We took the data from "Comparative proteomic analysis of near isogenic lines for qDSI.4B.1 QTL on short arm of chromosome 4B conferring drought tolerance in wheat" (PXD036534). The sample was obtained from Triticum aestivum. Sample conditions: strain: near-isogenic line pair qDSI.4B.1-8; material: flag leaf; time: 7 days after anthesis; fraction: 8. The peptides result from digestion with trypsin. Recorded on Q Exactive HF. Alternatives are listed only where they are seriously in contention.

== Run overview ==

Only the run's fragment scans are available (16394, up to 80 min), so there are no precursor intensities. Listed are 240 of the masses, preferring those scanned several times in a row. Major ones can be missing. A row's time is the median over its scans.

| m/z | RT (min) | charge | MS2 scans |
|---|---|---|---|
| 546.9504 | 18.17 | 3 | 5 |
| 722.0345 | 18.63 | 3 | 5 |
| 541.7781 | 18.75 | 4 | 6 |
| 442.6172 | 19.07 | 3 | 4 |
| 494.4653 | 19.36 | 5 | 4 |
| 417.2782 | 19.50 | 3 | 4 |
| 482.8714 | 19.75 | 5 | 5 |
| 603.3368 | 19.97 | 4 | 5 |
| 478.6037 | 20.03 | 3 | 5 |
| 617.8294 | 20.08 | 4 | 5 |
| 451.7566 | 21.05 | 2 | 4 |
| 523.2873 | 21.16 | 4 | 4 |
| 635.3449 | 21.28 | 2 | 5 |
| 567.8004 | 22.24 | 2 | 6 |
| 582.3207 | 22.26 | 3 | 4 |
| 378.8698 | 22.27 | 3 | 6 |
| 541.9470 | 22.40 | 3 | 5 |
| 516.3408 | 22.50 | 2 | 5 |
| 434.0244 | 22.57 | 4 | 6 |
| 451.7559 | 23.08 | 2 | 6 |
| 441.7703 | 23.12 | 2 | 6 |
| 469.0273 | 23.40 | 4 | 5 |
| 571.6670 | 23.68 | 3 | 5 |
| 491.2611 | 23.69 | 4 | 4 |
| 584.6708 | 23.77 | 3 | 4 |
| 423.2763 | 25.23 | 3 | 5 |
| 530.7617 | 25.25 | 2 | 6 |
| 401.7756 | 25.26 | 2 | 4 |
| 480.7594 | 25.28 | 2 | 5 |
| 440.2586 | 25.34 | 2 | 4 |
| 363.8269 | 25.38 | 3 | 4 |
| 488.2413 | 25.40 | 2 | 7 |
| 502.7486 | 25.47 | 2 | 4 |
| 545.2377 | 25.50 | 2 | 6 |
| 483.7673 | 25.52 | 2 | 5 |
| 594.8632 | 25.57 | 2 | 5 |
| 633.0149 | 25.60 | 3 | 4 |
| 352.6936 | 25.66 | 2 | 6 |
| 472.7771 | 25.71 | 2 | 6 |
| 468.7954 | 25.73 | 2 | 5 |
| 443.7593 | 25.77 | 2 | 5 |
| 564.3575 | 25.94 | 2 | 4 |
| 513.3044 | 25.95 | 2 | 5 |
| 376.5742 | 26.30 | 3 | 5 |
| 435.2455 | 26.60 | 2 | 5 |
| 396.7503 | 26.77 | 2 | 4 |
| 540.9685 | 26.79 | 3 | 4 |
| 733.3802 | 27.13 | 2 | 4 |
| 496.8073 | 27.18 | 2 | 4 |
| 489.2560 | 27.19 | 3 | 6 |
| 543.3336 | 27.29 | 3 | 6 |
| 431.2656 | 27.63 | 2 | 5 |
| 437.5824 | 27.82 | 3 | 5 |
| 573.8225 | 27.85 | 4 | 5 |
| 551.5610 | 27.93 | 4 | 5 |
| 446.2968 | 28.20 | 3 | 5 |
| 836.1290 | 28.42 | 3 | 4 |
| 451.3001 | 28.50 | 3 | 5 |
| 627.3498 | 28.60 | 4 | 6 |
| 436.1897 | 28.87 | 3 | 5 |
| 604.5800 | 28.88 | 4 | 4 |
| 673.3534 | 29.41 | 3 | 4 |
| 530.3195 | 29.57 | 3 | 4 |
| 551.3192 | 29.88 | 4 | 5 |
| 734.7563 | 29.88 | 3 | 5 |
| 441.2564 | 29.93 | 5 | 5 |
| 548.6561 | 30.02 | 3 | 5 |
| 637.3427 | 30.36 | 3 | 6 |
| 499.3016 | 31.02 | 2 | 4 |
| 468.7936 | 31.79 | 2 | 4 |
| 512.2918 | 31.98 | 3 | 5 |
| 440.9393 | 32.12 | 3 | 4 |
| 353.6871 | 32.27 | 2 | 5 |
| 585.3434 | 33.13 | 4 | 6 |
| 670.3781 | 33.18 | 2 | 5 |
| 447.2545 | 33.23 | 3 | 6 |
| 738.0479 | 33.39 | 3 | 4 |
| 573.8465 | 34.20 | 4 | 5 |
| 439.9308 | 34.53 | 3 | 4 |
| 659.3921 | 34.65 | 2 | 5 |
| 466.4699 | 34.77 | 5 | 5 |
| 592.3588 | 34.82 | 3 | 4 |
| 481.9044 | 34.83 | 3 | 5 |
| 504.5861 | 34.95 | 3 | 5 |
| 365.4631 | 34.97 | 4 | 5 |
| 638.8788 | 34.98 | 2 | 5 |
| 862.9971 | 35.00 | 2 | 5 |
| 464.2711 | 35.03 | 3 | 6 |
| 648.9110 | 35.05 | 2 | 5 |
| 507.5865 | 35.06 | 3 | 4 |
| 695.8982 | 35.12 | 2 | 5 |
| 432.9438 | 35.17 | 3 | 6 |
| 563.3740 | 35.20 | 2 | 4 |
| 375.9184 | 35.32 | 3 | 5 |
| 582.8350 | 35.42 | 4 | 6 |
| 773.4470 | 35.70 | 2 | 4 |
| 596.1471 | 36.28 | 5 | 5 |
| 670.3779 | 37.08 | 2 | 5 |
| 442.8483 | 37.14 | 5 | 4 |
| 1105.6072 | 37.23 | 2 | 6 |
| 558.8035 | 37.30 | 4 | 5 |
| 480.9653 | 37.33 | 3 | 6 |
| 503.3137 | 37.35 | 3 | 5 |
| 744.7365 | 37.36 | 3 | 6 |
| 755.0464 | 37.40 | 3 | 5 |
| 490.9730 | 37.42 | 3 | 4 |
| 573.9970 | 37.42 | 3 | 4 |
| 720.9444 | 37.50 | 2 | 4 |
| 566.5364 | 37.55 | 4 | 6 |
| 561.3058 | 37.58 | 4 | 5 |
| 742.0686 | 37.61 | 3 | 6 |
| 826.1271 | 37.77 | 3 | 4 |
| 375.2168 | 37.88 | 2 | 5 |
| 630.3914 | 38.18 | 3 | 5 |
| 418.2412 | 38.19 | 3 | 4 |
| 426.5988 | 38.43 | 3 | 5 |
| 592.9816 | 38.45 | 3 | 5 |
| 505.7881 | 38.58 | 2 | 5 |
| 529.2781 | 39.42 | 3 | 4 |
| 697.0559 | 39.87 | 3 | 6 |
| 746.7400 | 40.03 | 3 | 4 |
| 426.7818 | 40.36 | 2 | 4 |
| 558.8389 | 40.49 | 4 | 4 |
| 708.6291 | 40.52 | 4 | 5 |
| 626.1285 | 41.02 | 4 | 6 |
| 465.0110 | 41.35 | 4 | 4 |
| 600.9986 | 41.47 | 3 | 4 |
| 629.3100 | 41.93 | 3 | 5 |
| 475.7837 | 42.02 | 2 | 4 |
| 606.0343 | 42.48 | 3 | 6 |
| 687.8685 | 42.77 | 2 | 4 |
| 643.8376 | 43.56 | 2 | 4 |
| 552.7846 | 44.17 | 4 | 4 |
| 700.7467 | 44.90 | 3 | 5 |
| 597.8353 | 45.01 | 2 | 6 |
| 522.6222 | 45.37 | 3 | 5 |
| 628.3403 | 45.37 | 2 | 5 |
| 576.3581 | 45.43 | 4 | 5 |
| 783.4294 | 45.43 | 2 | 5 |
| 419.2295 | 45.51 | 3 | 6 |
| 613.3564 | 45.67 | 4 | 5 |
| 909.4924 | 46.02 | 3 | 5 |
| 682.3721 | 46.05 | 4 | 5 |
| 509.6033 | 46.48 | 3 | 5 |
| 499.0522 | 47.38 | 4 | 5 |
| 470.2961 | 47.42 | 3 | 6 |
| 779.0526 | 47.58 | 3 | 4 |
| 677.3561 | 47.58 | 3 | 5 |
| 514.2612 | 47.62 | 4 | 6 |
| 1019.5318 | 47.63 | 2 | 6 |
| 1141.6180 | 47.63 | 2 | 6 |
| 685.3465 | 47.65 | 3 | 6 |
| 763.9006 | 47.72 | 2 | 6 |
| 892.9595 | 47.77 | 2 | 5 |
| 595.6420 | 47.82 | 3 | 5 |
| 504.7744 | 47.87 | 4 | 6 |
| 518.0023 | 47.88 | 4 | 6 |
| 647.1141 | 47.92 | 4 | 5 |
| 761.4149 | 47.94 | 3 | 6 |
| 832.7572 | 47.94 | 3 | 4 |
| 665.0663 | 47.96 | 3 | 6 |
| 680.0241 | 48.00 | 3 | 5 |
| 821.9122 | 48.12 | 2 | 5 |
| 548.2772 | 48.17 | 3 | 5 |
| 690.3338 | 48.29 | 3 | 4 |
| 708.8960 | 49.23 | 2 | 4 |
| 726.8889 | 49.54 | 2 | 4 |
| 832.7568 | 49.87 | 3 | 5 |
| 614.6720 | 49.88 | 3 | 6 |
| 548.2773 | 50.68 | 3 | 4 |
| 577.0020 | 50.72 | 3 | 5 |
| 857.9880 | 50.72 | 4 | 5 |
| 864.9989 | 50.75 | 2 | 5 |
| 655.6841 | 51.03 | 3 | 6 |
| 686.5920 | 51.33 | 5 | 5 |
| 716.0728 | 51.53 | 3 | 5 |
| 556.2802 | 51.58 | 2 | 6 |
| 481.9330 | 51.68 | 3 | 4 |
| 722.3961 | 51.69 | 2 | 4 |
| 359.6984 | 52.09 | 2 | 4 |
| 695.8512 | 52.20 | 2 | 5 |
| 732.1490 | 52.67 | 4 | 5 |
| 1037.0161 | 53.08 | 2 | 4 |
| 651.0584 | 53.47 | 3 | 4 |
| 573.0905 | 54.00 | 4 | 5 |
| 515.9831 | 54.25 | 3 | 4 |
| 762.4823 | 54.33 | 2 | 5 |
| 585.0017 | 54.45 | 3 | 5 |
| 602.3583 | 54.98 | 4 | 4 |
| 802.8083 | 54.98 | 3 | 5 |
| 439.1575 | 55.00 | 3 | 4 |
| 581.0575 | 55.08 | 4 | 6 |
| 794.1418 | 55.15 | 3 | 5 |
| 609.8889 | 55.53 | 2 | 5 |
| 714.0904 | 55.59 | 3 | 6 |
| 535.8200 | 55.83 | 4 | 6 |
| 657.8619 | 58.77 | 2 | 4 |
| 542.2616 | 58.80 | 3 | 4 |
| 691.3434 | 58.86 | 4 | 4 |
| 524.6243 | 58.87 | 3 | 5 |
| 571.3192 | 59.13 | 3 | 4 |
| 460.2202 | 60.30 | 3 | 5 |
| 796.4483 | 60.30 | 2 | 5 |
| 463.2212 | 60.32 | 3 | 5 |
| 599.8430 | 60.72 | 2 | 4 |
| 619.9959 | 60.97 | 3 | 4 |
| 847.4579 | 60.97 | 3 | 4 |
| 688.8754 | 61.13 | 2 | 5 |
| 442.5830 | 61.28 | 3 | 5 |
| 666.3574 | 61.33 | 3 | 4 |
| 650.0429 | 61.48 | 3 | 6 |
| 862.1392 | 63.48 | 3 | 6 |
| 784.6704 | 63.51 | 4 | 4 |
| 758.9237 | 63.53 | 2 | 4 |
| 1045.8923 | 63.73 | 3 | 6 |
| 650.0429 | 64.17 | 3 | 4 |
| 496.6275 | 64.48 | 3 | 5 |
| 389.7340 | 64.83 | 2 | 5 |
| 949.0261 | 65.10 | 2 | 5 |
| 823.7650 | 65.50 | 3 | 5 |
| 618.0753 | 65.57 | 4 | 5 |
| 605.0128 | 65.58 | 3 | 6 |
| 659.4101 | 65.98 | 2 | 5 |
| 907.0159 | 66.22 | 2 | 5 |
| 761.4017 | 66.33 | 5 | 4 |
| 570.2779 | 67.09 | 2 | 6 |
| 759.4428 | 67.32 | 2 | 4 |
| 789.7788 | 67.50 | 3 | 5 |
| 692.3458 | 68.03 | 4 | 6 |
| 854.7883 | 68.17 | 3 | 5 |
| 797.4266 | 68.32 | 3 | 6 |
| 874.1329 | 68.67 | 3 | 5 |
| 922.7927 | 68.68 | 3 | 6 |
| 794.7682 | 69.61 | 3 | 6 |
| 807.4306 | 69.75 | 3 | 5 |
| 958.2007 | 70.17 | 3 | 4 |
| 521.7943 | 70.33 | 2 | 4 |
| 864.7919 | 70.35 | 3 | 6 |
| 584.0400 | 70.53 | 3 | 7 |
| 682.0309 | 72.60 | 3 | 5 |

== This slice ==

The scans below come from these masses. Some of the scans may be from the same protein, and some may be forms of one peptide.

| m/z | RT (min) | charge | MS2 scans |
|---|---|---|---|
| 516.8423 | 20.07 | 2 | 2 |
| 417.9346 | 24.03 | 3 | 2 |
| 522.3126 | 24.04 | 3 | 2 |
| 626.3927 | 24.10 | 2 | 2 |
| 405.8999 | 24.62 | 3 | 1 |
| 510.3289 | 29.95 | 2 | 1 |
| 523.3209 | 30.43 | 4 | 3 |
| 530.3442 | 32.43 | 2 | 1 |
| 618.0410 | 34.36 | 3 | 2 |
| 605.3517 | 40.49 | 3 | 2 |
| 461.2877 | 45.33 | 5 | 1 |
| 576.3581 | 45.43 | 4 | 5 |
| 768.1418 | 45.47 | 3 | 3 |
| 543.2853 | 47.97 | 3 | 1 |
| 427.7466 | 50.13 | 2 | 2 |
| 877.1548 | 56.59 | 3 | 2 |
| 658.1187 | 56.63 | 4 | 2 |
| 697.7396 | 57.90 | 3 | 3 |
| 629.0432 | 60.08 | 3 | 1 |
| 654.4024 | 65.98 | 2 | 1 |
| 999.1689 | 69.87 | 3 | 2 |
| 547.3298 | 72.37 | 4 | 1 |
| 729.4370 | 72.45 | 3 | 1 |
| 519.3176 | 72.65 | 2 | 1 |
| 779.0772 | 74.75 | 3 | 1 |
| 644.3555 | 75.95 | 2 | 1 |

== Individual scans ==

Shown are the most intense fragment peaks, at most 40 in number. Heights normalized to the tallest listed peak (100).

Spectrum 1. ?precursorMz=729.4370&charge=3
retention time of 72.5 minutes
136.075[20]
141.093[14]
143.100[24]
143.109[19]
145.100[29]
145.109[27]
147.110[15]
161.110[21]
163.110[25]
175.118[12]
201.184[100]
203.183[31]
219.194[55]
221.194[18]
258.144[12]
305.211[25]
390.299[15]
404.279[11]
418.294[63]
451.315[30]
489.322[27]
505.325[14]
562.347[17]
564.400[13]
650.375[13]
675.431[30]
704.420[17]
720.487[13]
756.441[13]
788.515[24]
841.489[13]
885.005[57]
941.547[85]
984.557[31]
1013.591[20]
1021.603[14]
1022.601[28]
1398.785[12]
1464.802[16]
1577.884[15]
Ions assigned: immonium Y at 136.075, internal SGL at 258.144, tag ion at 305.211, a1 at 390.299, b1 at 418.294, y1 at 451.315, y6 2+ at 489.322, b2 at 505.325, b3 at 562.347, y2 at 564.400, b4 at 675.431, y4 at 720.487, y10 2+ at 756.441, b5 at 788.515, y12 2+ at 841.489, y13 2+ at 885.005, y9 at 1398.785
Top candidate: (+304.21)-ISGLIYEETRGVLK(+304.21)
How sure: very strong, 99%

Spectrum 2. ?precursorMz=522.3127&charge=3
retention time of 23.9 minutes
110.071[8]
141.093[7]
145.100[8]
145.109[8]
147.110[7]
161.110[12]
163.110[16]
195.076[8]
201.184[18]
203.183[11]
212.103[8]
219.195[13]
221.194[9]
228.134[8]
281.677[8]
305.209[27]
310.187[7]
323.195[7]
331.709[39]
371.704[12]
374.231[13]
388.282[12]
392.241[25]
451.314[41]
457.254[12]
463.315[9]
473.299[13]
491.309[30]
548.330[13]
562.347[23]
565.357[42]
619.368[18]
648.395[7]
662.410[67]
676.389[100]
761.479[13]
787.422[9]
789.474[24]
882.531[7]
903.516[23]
Ions assigned: internal NP at 212.103, internal LN at 228.134, tag ion at 305.209, y3-NH3 2+ at 323.195, y3 2+ at 331.709, b1 at 392.241, y1 at 451.314, a2 at 463.315, b2-H2O at 473.299, b2 at 491.309, y2-NH3 at 548.330, b3 at 562.347, y2 at 565.357, b4 at 619.368, a5 at 648.395, y3 at 662.410, b5 at 676.389, a6 at 761.479, b6 at 789.474, b7 at 903.516
Top candidate: (+304.21)-SVAGGLNPNK(+304.21)
How sure: very strong, 99%

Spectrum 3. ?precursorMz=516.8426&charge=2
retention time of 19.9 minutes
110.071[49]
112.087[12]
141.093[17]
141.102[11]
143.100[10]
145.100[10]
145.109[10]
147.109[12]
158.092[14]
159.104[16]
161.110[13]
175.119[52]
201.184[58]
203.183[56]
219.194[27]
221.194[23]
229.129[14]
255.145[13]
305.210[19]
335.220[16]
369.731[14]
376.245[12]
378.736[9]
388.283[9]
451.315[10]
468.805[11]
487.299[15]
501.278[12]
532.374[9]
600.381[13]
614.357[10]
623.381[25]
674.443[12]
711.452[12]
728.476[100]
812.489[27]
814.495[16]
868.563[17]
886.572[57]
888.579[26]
Ions assigned: immonium R-NH3 at 112.087, y1-NH3 at 158.092, y1 at 175.119, y2-NH3 at 229.129, tag ion at 305.210, y5 at 487.299, y6 at 600.381, b4 at 674.443
Top candidate: (+304.21)-KLAGLAR
How sure: moderate, 75%
Alternatives: K(+304.21)LAGLAR [very weak, 5%]
The doubt is over which residue is modified.

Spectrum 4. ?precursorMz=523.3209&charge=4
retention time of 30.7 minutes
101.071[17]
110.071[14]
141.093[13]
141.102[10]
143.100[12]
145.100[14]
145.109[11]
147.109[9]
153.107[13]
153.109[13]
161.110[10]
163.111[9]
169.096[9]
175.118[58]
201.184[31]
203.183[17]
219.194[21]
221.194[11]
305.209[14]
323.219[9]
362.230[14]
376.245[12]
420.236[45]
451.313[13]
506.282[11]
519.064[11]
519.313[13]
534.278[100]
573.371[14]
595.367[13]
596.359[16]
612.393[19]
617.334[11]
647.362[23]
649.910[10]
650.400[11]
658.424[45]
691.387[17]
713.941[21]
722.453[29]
Ions assigned: immonium Q at 101.071, internal PA-CO at 141.102, internal PA at 169.096, y1 at 175.118, tag ion at 305.209, b1 at 420.236, a2 at 506.282, precursor-NH3 4+ at 519.064, precursor-NH3 4+ iso1 at 519.313, b2 at 534.278, y7 2+ at 573.371, y5-NH3 at 595.367, y5 at 612.393, b3 at 647.362, y9-NH3 2+ at 649.910, y9 2+ at 658.424, y10-NH3 2+ at 713.941, y10 2+ at 722.453
Top candidate: (+304.21)-DNIQGITK(+304.21)PAIRR
How sure: very strong, 99%

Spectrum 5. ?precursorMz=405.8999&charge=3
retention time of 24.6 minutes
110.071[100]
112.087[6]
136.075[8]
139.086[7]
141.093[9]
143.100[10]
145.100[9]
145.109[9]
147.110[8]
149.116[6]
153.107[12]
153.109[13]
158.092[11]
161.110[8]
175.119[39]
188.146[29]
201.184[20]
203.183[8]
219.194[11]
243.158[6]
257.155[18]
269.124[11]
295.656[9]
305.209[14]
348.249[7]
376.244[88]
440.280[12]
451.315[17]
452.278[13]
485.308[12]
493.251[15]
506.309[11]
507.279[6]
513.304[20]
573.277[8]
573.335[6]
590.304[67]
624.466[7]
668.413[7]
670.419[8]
Ions assigned: immonium H at 110.071, immonium R-NH3 at 112.087, y1-NH3 at 158.092, y1 at 175.119, b2 2+ at 257.155, internal PGN at 269.124, y5 2+ at 295.656, a2 at 485.308, y4 at 493.251, b2 at 513.304, y5-NH3 at 573.277, y5 at 590.304
Top candidate: (+304.21)-AHLPGNFR
How sure: very strong, 99%

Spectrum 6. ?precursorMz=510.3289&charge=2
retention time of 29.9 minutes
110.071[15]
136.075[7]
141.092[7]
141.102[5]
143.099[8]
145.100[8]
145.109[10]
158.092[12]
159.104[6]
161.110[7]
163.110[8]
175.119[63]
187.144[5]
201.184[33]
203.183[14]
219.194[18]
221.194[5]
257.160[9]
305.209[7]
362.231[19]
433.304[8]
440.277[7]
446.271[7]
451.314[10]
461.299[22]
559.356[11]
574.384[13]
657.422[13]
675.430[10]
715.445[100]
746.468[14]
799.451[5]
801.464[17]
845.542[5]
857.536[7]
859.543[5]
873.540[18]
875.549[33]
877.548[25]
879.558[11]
Ions assigned: y1-NH3 at 158.092, y1 at 175.119, y2-NH3 at 257.160, tag ion at 305.209, b1 at 362.231, a2 at 433.304, y4 at 446.271, b2 at 461.299, y5 at 559.356, b3 at 574.384, b4-H2O at 657.422, b4 at 675.430, b5 at 746.468, b6 at 845.542
Top candidate: (+304.21)-GVLTAVR
How sure: very strong, 99%

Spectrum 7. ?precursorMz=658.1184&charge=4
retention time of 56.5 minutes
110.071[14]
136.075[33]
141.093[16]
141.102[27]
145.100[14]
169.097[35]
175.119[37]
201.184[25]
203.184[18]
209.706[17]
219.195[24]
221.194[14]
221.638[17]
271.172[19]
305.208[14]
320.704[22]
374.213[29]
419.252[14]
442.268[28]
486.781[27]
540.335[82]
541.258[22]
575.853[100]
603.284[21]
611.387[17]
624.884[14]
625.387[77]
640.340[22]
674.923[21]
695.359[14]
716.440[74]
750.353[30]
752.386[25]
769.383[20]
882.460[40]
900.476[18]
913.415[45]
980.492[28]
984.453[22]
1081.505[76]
Ions assigned: immonium Y at 136.075, internal PA-CO at 141.102, internal PA at 169.097, y1 at 175.119, y3 at 374.213, b4 2+ at 540.335, y9 2+ at 541.258, b5 2+ at 575.853, y5 at 603.284, b6 2+ at 625.387, b7 2+ at 674.923, b8-H2O 2+ at 716.440, y6 at 750.353, y7 at 913.415, y8 at 984.453, y9 at 1081.505
Top candidate: (+304.21)-K(+304.21)INDAVVTVPAYFNDAQR
How sure: very strong, 99%

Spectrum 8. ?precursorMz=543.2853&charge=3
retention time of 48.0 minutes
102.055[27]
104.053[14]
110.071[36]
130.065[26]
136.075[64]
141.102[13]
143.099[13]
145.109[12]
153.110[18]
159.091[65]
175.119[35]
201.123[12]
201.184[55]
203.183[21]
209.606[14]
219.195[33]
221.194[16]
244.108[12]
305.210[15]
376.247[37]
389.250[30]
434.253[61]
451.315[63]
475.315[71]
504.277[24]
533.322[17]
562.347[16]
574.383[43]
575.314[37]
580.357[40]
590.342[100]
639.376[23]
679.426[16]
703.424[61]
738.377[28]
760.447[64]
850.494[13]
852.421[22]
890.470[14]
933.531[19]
Ions assigned: immonium E at 102.055, immonium Y at 136.075, immonium W at 159.091, y1 at 175.119, tag ion at 305.210, y3 at 389.250, b1 at 434.253, y4 at 504.277, b2 at 533.322, a3 at 562.347, y5 at 575.314, b3 at 590.342, y6 at 738.377, y7 at 852.421, b5 at 890.470
Top candidate: (+304.21)-EVGWNYADTIR
How sure: very strong, 99%
Apparently also in the isolation window: (+304.21)-AVVEFTVEK(+304.21) [z=3] - y1 at 451.315, b2 at 475.315, b3 at 574.383, y2 at 580.357, y3 at 679.426, b4 at 703.424, b5 at 850.494

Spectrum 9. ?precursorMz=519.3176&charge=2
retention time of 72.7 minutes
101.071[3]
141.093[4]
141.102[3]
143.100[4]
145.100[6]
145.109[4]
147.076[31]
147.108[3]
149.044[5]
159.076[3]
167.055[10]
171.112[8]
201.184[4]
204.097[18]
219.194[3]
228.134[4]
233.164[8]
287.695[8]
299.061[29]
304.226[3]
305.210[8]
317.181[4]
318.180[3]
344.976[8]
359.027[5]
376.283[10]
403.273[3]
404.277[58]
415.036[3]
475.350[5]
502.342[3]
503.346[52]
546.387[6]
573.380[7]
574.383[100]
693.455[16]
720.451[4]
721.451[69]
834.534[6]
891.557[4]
Ions assigned: y2 at 147.076, internal VA at 171.112, y3 at 204.097, internal IGG at 228.134, tag ion at 305.210, y4 at 317.181, internal VAF at 318.180, a1 at 376.283, b1 at 404.277, a2 at 475.350, b2 at 503.346, a3 at 546.387, b3 at 574.383, a4 at 693.455, b4 at 721.451, b5 at 834.534, b6 at 891.557
Top candidate: (+304.21)-VVAFIGGA
How sure: very strong, 99%

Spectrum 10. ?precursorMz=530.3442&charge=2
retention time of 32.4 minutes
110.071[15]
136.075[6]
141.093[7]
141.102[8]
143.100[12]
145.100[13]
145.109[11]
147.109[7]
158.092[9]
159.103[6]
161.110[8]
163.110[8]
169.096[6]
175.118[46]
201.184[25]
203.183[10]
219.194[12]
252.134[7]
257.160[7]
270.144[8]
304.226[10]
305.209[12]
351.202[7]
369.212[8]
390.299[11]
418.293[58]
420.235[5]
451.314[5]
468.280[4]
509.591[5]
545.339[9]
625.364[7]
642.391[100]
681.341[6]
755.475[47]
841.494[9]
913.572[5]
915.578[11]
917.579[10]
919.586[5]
Ions assigned: internal PA-CO at 141.102, y1-NH3 at 158.092, internal PA at 169.096, y1 at 175.118, y2-NH3 at 257.160, internal PASL at 369.212, a1 at 390.299, b1 at 418.293, internal PASLV at 468.280, y5 at 545.339, y6-NH3 at 625.364, y6 at 642.391
Top candidate: (+304.21)-IPASLVR
How sure: very weak, 10%
Alternatives: (+304.21)-LPATVVR [very weak, 10%]; (+304.21)-IPATVVR [very weak, 10%]

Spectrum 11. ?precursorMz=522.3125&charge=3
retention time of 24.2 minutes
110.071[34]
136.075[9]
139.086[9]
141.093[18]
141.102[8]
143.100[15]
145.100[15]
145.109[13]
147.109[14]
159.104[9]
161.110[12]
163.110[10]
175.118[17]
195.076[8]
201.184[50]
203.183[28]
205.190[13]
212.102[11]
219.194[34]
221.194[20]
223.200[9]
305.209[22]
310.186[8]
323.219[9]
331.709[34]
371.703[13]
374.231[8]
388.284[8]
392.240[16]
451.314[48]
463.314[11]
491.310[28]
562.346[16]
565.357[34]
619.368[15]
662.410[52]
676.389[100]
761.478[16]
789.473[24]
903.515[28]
The same precursor as scan 2 and at about the same time. Shared peaks include scan 2's b4, b5, b6, b7, y1, y2, y3 and y3 2+.
Ions assigned: internal NP at 212.102, tag ion at 305.209, y3 2+ at 331.709, b1 at 392.240, y1 at 451.314, a2 at 463.314, b2 at 491.310, b3 at 562.346, y2 at 565.357, b4 at 619.368, y3 at 662.410, b5 at 676.389, a6 at 761.478, b6 at 789.473, b7 at 903.515
Top candidate: (+304.21)-SVAGGLNPNK(+304.21)
How sure: very strong, 99%

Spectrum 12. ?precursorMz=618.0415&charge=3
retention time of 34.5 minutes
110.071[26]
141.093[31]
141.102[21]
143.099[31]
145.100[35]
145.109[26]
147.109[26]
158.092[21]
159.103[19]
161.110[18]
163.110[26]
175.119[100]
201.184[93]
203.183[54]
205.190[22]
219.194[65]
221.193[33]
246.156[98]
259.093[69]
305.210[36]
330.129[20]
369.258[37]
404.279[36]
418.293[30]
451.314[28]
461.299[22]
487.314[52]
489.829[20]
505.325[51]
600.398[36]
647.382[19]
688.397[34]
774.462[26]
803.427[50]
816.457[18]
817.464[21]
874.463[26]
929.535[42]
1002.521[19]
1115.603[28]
Ions assigned: y1-NH3 at 158.092, y1 at 175.119, tag ion at 305.210, b1 2+ at 369.258, b3 2+ at 489.829, b6 2+ at 647.382, y6 at 688.397, y7 at 803.427, y8 at 874.463, y9 at 1002.521, y10 at 1115.603
Top candidate: (+304.21)-K(+304.21)LQADELATVR
How sure: very strong, 99%

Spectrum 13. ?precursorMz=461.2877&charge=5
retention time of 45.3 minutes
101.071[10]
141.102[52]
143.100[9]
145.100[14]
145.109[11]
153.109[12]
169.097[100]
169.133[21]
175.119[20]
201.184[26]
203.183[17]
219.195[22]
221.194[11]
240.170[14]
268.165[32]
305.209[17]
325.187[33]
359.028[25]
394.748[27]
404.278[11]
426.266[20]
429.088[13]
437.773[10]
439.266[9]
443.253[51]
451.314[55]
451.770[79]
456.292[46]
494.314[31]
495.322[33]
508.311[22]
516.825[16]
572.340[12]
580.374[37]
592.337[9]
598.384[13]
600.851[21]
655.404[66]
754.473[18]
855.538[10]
Ions assigned: immonium Q at 101.071, y1 at 175.119, tag ion at 305.209, b4 2+ at 394.748, b1 at 404.278, y4-NH3 at 439.266, b5-NH3 2+ at 443.253, b5 2+ at 451.770, y4 at 456.292, y6 2+ at 495.322, b6 2+ at 508.311, b7 2+ at 572.340, y8 2+ at 580.374, b8-NH3 2+ at 592.337, b8 2+ at 600.851
Top candidate: (+304.21)-VLRDNIQGITK(+304.21)PAIR
How sure: very strong, 99%

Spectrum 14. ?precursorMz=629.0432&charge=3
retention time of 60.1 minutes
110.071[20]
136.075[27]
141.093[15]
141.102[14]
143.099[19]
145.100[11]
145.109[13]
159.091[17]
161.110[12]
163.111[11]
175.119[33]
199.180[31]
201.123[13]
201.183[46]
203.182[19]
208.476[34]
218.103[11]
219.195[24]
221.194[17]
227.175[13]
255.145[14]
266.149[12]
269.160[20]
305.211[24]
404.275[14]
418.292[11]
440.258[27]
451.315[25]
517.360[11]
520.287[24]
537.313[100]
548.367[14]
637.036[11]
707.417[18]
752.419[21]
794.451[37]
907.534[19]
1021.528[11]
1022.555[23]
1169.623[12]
Ions assigned: y1 at 175.119, a2 at 199.180, internal LS at 201.123, b2 at 227.175, y2-NH3 at 255.145, internal PPA at 266.149, y5 2+ at 269.160, tag ion at 305.211, y4 at 440.258, y5-NH3 at 520.287, y5 at 537.313, y7 at 707.417, internal GK(+304.21)FD at 752.419, y8 at 794.451, y9 at 907.534, y10 at 1022.555, y11 at 1169.623
Top candidate: LLGK(+304.21)FDLSGIPPAPR
How sure: very strong, 99%

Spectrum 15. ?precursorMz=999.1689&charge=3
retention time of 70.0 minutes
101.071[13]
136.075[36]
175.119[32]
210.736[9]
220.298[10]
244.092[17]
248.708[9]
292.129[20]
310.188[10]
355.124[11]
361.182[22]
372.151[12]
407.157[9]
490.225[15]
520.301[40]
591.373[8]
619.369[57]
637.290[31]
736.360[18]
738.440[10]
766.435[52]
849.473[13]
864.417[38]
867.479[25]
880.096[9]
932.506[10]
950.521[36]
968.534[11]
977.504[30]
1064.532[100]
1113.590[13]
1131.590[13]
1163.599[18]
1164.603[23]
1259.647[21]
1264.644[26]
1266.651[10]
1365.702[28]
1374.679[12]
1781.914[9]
Ions assigned: immonium Q at 101.071, immonium Y at 136.075, y1 at 175.119, internal QD at 244.092, internal YQ at 292.129, y3 at 361.182, internal QDQ at 372.151, internal YQD at 407.157, y4 at 490.225, b2 at 520.301, a3 at 591.373, b3 at 619.369, y5 at 637.290, y6 at 736.360, a4 at 738.440, b4 at 766.435, b5-H2O at 849.473, y7 at 864.417, b5 at 867.479, b6-H2O at 950.521, b6 at 968.534, y8 at 977.504, y9 at 1064.532, b7-H2O at 1113.590, b7 at 1131.590, y10 at 1163.599, y10 iso1 at 1164.603, b8 at 1259.647, y11 at 1264.644, y12 at 1365.702, b9 at 1374.679
Top candidate: (+304.21)-SQVFTTYQDQQTTVSIQVFEGER
How sure: very strong, 99%

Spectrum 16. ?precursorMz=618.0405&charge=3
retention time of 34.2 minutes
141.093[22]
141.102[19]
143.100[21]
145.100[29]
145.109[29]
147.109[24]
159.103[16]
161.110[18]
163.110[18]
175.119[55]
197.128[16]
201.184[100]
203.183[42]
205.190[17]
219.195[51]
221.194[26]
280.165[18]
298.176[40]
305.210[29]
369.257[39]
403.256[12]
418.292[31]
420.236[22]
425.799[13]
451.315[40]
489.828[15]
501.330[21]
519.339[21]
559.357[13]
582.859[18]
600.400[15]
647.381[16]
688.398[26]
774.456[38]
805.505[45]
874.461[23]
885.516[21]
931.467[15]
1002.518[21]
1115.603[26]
Same precursor as scan 12 and at about the same time. Recurring here: that scan's b1 2+, b3 2+, b6 2+, y1, y6, y8, y9 and y10.
Ions assigned: y1 at 175.119, tag ion at 305.210, b1 2+ at 369.257, b2 2+ at 425.799, b3 2+ at 489.828, y5 at 559.357, b5 2+ at 582.859, b6 2+ at 647.381, y6 at 688.398, y8 at 874.461, y9 at 1002.518, y10 at 1115.603
Top candidate: (+304.21)-K(+304.21)LQADELATVR
How sure: very strong, 99%

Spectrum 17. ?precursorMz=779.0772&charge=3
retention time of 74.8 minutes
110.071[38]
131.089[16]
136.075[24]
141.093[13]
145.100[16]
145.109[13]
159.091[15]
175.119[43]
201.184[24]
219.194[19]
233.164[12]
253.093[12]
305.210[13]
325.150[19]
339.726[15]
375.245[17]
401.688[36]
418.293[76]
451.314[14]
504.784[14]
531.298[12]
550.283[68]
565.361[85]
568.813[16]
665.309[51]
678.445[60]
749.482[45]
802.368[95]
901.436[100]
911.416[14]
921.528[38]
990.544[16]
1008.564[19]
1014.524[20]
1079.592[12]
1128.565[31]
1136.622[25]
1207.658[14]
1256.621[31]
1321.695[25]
Ions assigned: immonium H at 110.071, y1 at 175.119, internal HD at 253.093, tag ion at 305.210, y6 2+ at 401.688, b1 at 418.293, y4 at 550.283, b2 at 565.361, y5 at 665.309, b3 at 678.445, b4 at 749.482, y6 at 802.368, y7 at 901.436, b6 at 921.528, b7-H2O at 990.544, b7 at 1008.564, y8 at 1014.524, b8 at 1079.592, y9 at 1128.565, b9 at 1136.622, b10 at 1207.658, y11 at 1256.621, b11 at 1321.695
Top candidate: (+304.21)-LFLAGDSAGANIVHDMLMR
How sure: very strong, 99%

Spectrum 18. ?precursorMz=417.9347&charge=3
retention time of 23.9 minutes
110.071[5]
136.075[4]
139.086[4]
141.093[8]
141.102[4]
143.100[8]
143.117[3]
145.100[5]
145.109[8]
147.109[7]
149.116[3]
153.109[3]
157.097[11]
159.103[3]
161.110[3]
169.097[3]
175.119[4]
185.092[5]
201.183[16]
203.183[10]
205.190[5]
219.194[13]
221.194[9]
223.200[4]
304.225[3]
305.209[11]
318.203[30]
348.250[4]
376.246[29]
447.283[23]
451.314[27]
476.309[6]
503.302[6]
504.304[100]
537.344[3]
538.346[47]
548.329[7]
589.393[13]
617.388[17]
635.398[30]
Ions assigned: internal PS-CO at 157.097, internal PS at 185.092, tag ion at 305.209, y3 2+ at 318.203, a1 at 348.250, b1 at 376.246, b2 at 447.283, y1 at 451.314, a3 at 476.309, b3 at 504.304, y2 at 538.346, a4 at 589.393, b4 at 617.388, y3 at 635.398
Top candidate: (+304.21)-AAGIPSK(+304.21)
How sure: strong, 90%

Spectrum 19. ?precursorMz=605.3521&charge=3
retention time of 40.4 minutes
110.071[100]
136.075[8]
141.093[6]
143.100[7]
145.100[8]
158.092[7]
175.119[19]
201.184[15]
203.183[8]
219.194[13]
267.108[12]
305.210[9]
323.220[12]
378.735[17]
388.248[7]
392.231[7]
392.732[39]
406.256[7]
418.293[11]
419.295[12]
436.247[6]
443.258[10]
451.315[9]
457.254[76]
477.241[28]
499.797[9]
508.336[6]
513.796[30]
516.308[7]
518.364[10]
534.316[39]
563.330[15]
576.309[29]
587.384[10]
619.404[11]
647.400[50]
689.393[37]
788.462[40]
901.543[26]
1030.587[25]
Ions assigned: immonium H at 110.071, y1-NH3 at 158.092, y1 at 175.119, internal HE at 267.108, tag ion at 305.210, b4 2+ at 392.732, b1 at 406.256, b5 2+ at 457.254, y5 at 477.241, b6 2+ at 513.796, b2-H2O at 516.308, b2 at 534.316, b7 2+ at 563.330, y6 at 576.309, a3 at 619.404, b3 at 647.400, y7 at 689.393, y8 at 788.462, y9 at 901.543, y10 at 1030.587
Top candidate: (+304.21)-TQIHEIVLVGGSTR
How sure: very strong, 99%

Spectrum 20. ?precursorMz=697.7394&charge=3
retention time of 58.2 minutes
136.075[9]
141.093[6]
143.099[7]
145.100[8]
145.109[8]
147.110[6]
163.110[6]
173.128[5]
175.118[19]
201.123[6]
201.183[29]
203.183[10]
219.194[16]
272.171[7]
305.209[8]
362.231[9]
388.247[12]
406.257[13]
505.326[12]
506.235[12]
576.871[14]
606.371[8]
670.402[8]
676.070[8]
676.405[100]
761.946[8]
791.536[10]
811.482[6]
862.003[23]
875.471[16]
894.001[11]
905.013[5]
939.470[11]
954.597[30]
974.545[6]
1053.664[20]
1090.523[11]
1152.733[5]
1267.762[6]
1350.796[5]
Ions assigned: immonium Y at 136.075, y1 at 175.118, tag ion at 305.209, b1 at 406.257, b2 at 505.326, y7 2+ at 576.871, b3 at 606.371, precursor-CH4SO 3+ at 676.405, y4 at 791.536, b6-CH4SO at 875.471, b6 at 939.470, y5 at 954.597, b7-CH4SO at 974.545, y6 at 1053.664, y7 at 1152.733, y8 at 1267.762, y9-CH4SO at 1350.796
Top candidate: (+304.21)-TVTAM(+15.99)DVVYALK(+304.21)R
How sure: very strong, 99%

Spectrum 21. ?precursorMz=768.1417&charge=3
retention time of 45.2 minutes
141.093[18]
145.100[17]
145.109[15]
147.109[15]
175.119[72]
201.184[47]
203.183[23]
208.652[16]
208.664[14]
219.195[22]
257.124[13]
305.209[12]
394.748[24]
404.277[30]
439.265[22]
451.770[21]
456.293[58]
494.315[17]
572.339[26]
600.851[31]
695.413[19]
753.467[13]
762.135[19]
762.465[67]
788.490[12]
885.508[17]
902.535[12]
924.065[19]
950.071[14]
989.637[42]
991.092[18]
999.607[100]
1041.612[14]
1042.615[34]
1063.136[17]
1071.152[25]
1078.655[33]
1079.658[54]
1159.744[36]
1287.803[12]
Same neutral mass as scan 13, at another charge and at about the same time. The peaks in common include that scan's b1, b4 2+, b5 2+, b7 2+, b8 2+, y1 and y4.
Ions assigned: y1 at 175.119, tag ion at 305.209, b4 2+ at 394.748, b1 at 404.277, y4-NH3 at 439.265, b5 2+ at 451.770, y4 at 456.293, b7 2+ at 572.339, b8 2+ at 600.851, precursor-H2O 3+ at 762.135, precursor-NH3 3+ at 762.465, b4 at 788.490, b5-NH3 at 885.508, b5 at 902.535, b11 2+ at 924.065, y14 2+ at 950.071, y6 at 989.637, b13-NH3 2+ at 999.607, y8 at 1159.744, y9 at 1287.803
Top candidate: (+304.21)-VLRDNIQGITK(+304.21)PAIR
How sure: very strong, 99%

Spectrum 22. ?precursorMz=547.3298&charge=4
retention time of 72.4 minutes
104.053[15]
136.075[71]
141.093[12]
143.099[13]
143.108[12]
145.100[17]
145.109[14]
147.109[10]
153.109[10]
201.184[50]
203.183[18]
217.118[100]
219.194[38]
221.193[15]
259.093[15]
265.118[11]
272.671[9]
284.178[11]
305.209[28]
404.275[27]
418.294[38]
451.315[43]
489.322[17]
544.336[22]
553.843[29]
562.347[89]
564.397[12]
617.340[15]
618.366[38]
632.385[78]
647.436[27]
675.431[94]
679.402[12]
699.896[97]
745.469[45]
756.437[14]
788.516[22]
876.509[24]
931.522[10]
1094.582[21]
Same neutral mass as scan 1, in a different charge state and at about the same time. Shared peaks include scan 1's b1, b3, b4, b5, y1, y2, y6 2+ and y10 2+.
Ions assigned: immonium Y at 136.075, internal EE at 259.093, tag ion at 305.209, b1 at 418.294, y1 at 451.315, y6 2+ at 489.322, b3-H2O at 544.336, y7 2+ at 553.843, b3 at 562.347, y2 at 564.397, y8 2+ at 618.366, a4 at 647.436, b4 at 675.431, y9 2+ at 699.896, y10 2+ at 756.437, b5 at 788.516
Top candidate: (+304.21)-ISGLIYEETRGVLK(+304.21)
How sure: very strong, 99%

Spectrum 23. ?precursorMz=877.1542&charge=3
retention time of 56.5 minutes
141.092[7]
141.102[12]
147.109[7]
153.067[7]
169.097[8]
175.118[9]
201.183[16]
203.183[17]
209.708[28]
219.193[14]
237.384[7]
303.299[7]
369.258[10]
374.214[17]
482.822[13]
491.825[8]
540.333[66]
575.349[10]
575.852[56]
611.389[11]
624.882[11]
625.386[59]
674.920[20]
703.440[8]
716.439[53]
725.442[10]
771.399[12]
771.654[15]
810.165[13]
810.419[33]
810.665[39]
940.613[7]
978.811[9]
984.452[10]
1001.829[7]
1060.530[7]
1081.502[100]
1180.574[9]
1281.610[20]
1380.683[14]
The same neutral mass as scan 7, at another charge and at about the same time. Shared peaks include scan 7's b4 2+, b5 2+, b6 2+, b7 2+, y1, y3, y8 and y9.
Ions assigned: internal PA-CO at 141.102, internal PA at 169.097, y1 at 175.118, b1 2+ at 369.258, y3 at 374.214, b3 2+ at 482.822, b4 2+ at 540.333, b5 2+ at 575.852, b6 2+ at 625.386, b7 2+ at 674.920, b8-H2O 2+ at 716.439, b8 2+ at 725.442, y8 at 984.452, y9 at 1081.502, y10 at 1180.574, y11 at 1281.610, y12 at 1380.683
Top candidate: (+304.21)-K(+304.21)INDAVVTVPAYFNDAQR
How sure: very strong, 99%

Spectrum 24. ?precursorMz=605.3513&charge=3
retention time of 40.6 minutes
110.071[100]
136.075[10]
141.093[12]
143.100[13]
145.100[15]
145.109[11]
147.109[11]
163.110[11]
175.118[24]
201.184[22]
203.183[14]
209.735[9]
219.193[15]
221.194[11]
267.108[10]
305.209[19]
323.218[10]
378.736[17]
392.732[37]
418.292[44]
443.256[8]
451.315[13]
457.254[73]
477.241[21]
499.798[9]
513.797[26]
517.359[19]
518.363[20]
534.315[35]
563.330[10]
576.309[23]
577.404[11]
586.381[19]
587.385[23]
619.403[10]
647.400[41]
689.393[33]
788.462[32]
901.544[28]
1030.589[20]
Same precursor as scan 19 and at about the same time. The peaks in common include scan 19's b7 2+, y1, y5, y6, y7, y8, y9 and y10.
Ions assigned: immonium H at 110.071, y1 at 175.118, internal HE at 267.108, tag ion at 305.209, b4 2+ at 392.732, b5 2+ at 457.254, y5 at 477.241, b6 2+ at 513.797, b2 at 534.315, b7 2+ at 563.330, y6 at 576.309, a3 at 619.403, b3 at 647.400, y7 at 689.393, y8 at 788.462, y9 at 901.544, y10 at 1030.589
Top candidate: (+304.21)-TQIHEIVLVGGSTR
How sure: very strong, 99%

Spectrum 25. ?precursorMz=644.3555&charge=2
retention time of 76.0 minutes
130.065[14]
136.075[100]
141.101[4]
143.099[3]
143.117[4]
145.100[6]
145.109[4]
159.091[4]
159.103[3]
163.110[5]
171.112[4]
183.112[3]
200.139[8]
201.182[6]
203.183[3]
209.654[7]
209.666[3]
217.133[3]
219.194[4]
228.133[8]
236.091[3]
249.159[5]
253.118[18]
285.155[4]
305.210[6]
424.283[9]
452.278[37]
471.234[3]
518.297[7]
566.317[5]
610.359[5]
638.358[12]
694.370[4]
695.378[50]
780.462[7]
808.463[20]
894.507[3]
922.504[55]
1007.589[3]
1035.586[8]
Ions assigned: immonium Y at 136.075, internal GI-CO at 143.117, immonium W at 159.091, internal GI at 171.112, internal IN-CO at 200.139, internal IN at 228.133, y2 at 253.118, internal GIN at 285.155, tag ion at 305.210, a1 at 424.283, b1 at 452.278, internal WGIN at 471.234, a2 at 610.359, b2 at 638.358, b3 at 695.378, a4 at 780.462, b4 at 808.463, a5 at 894.507, b5 at 922.504, a6 at 1007.589, b6 at 1035.586
Top candidate: (+304.21)-FWGINLYA
How sure: very strong, 99%

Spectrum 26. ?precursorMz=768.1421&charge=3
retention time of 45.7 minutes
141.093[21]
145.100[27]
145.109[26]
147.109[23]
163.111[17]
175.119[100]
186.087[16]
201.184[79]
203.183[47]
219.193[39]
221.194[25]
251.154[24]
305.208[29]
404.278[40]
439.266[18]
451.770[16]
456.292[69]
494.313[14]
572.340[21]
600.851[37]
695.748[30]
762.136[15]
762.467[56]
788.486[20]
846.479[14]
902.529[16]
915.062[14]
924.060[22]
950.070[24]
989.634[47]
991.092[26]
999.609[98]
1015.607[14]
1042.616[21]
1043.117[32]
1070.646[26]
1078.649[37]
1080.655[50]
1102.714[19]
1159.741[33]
The same precursor as scan 21. Recurring here: that scan's b7 2+, b8 2+, b11 2+, y1, y4, y6, y8 and y14 2+.
Ions assigned: y1 at 175.119, internal QG at 186.087, tag ion at 305.208, b1 at 404.278, y4-NH3 at 439.266, b5 2+ at 451.770, y4 at 456.292, b7 2+ at 572.340, b8 2+ at 600.851, precursor-H2O 3+ at 762.136, precursor-NH3 3+ at 762.467, b4 at 788.486, b5 at 902.529, b11-H2O 2+ at 915.062, b11 2+ at 924.060, y14 2+ at 950.070, y6 at 989.634, b13-NH3 2+ at 999.609, b6 at 1015.607, y7 at 1102.714, y8 at 1159.741
Top candidate: (+304.21)-VLRDNIQGITK(+304.21)PAIR
How sure: very strong, 99%

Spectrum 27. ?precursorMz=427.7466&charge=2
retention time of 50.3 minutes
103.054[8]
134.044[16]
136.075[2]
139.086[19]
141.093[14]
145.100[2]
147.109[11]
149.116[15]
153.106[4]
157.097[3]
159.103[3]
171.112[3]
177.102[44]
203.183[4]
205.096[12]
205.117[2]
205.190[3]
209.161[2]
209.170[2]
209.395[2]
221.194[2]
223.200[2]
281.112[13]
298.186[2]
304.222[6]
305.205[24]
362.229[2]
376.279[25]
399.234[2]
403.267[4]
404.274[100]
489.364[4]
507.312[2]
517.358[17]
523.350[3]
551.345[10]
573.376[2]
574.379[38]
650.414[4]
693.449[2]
Ions assigned: none made
Top candidate: no peptide assigned

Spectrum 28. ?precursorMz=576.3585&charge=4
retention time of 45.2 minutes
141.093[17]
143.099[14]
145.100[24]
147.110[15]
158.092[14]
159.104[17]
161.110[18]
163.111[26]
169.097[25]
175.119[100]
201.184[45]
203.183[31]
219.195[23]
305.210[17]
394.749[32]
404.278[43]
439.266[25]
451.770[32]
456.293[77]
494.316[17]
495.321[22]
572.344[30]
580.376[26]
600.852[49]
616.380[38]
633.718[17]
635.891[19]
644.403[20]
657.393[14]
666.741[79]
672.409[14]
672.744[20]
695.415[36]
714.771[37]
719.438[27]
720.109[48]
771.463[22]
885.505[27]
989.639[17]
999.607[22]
Same neutral mass as scan 26, in a different charge state. Shared peaks include that scan's b1, b5 2+, b7 2+, b8 2+, y1, y4 and y6.
Ions assigned: y1-NH3 at 158.092, internal PA at 169.097, y1 at 175.119, tag ion at 305.210, b4 2+ at 394.749, b1 at 404.278, y4-NH3 at 439.266, b5 2+ at 451.770, y4 at 456.293, y6 2+ at 495.321, b7 2+ at 572.344, y8 2+ at 580.376, b8 2+ at 600.852, b11 3+ at 616.380, y14 3+ at 633.718, y9-NH3 2+ at 635.891, y9 2+ at 644.403, b9 2+ at 657.393, b13 3+ at 672.409, b13 3+ iso1 at 672.744, b4-NH3 at 771.463, b5-NH3 at 885.505, y6 at 989.639, b13-NH3 2+ at 999.607
Top candidate: (+304.21)-VLRDNIQGITK(+304.21)PAIR
How sure: very strong, 99%

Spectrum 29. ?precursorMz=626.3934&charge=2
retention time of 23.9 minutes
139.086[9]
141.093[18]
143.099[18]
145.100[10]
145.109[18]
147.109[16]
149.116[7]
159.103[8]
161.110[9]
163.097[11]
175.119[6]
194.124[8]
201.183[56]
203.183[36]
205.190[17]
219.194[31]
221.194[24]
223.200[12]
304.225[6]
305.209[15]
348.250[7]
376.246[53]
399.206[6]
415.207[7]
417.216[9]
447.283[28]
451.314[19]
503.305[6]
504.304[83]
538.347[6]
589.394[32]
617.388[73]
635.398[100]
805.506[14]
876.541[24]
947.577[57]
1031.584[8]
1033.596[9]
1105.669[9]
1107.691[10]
Same neutral mass as scan 18, at another charge and at about the same time. Shared peaks include that scan's b1, b2, b3, b4, y1, y2 and y3.
Ions assigned: tag ion at 305.209, a1 at 348.250, b1 at 376.246, b2 at 447.283, y1 at 451.314, b3 at 504.304, y2 at 538.347, a4 at 589.394, b4 at 617.388, y3 at 635.398, y5 at 805.506, y6 at 876.541
Top candidate: (+304.21)-AAGIPSK(+304.21)
How sure: strong, 90%

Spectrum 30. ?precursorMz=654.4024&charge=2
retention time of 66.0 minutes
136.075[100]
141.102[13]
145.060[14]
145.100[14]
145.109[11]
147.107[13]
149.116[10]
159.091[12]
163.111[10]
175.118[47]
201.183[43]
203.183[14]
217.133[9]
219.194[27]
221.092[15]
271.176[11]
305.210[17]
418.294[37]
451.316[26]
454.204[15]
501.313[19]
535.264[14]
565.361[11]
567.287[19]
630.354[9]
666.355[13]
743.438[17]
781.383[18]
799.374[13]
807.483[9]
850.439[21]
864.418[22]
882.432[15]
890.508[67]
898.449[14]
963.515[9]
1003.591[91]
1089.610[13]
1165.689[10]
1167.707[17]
Ions assigned: y1 at 175.118, y2-NH3 at 271.176, tag ion at 305.210, b1 at 418.294, y4 at 501.313, b2 at 565.361, y5 at 630.354, y6 at 743.438, b4 at 807.483, y7 at 890.508
Top candidate: (+304.21)-IFLENVIR
How sure: very strong, 99%

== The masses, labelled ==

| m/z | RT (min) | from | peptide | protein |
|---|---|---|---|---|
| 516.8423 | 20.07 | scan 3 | (+304.21)-KLAGLAR (site uncertain) | LTP2 |
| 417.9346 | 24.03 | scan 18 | (+304.21)-AAGIPSK(+304.21) | LTP2 |
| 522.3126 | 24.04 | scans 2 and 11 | (+304.21)-SVAGGLNPNK(+304.21) | LTP2 |
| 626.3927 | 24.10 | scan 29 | (+304.21)-AAGIPSK(+304.21) | LTP2 |
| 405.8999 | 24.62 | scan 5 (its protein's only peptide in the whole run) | (+304.21)-AHLPGNFR | H15 domain-containing protein (A0A9R1KZX4) (rests on one peptide) |
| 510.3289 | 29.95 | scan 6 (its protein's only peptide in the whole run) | (+304.21)-GVLTAVR | phosphopyruvate hydratase (A0A9R1H4U6) (rests on one peptide) |
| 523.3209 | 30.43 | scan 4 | (+304.21)-DNIQGITK(+304.21)PAIRR | Histone H4 variant TH011 (P62785) |
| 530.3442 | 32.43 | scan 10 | (+304.21)-IPASLVR (only a guess) | - |
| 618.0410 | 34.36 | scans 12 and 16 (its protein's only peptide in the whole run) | (+304.21)-K(+304.21)LQADELATVR | PDZ domain-containing protein (A0A3B6A1A2) (rests on one peptide) |
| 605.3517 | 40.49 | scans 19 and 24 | (+304.21)-TQIHEIVLVGGSTR | ER molecular chaperone (R9W6A6) |
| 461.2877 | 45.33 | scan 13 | (+304.21)-VLRDNIQGITK(+304.21)PAIR | Histone H4 variant TH011 (P62785) |
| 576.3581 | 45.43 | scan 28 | (+304.21)-VLRDNIQGITK(+304.21)PAIR | Histone H4 variant TH011 (P62785) |
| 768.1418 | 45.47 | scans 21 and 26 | (+304.21)-VLRDNIQGITK(+304.21)PAIR | Histone H4 variant TH011 (P62785) |
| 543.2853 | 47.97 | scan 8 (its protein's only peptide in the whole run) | (+304.21)-EVGWNYADTIR | Ribosomal protein L13a (Q5I7L1) (rests on one peptide) |
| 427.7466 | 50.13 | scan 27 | not assigned | - |
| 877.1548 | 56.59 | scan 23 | (+304.21)-K(+304.21)INDAVVTVPAYFNDAQR | ER molecular chaperone (R9W6A6) |
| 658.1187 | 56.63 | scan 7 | (+304.21)-K(+304.21)INDAVVTVPAYFNDAQR | ER molecular chaperone (R9W6A6) |
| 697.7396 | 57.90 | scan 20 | (+304.21)-TVTAM(+15.99)DVVYALK(+304.21)R | Histone H4 variant TH011 (P62785) |
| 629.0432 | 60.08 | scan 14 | LLGK(+304.21)FDLSGIPPAPR | ER molecular chaperone (R9W6A6) |
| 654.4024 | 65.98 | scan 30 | (+304.21)-IFLENVIR | Histone H4 variant TH011 (P62785) |
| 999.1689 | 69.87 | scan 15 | (+304.21)-SQVFTTYQDQQTTVSIQVFEGER | ER molecular chaperone (R9W6A6) |
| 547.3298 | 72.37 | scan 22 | (+304.21)-ISGLIYEETRGVLK(+304.21) | Histone H4 variant TH011 (P62785) |
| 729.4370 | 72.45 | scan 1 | (+304.21)-ISGLIYEETRGVLK(+304.21) | Histone H4 variant TH011 (P62785) |
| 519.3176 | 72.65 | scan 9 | (+304.21)-VVAFIGGA | Alpha/beta hydrolase fold-3 domain-containing protein (A0A9R1KTM9) |
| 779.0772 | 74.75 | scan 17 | (+304.21)-LFLAGDSAGANIVHDMLMR | Alpha/beta hydrolase fold-3 domain-containing protein (A0A9R1KTM9) |
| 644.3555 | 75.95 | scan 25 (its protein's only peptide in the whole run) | (+304.21)-FWGINLYA | NADP-dependent oxidoreductase domain-containing protein (A0A3B6QAB5) (rests on one peptide) |

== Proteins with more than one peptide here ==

- Scans 1, 4, 13, 20, 21, 22, 26, 28 and 30: 5 peptides of Histone H4 variant TH011 (P62785). These scans cover residues 22-37, 47-68 and 81-93 of its 103 residues.
- Scans 2, 3, 11, 18 and 29: 3 peptides of Non-specific lipid-transfer protein (LTP2, L7Q3U1). These scans cover residues 66-72 and 86-102 of its 121 residues.
- Scans 7, 14, 15, 19, 23 and 24: 4 peptides of ER molecular chaperone (LOC123135612, R9W6A6). These scans cover residues 168-185, 358-371, 454-476 and 484-498 of its 665 residues.
- Scans 9 and 17: 2 peptides of Alpha/beta hydrolase fold-3 domain-containing protein (CFC21_071959, A0A9R1KTM9). These scans cover residues 152-170 and 204-211 of its 211 residues.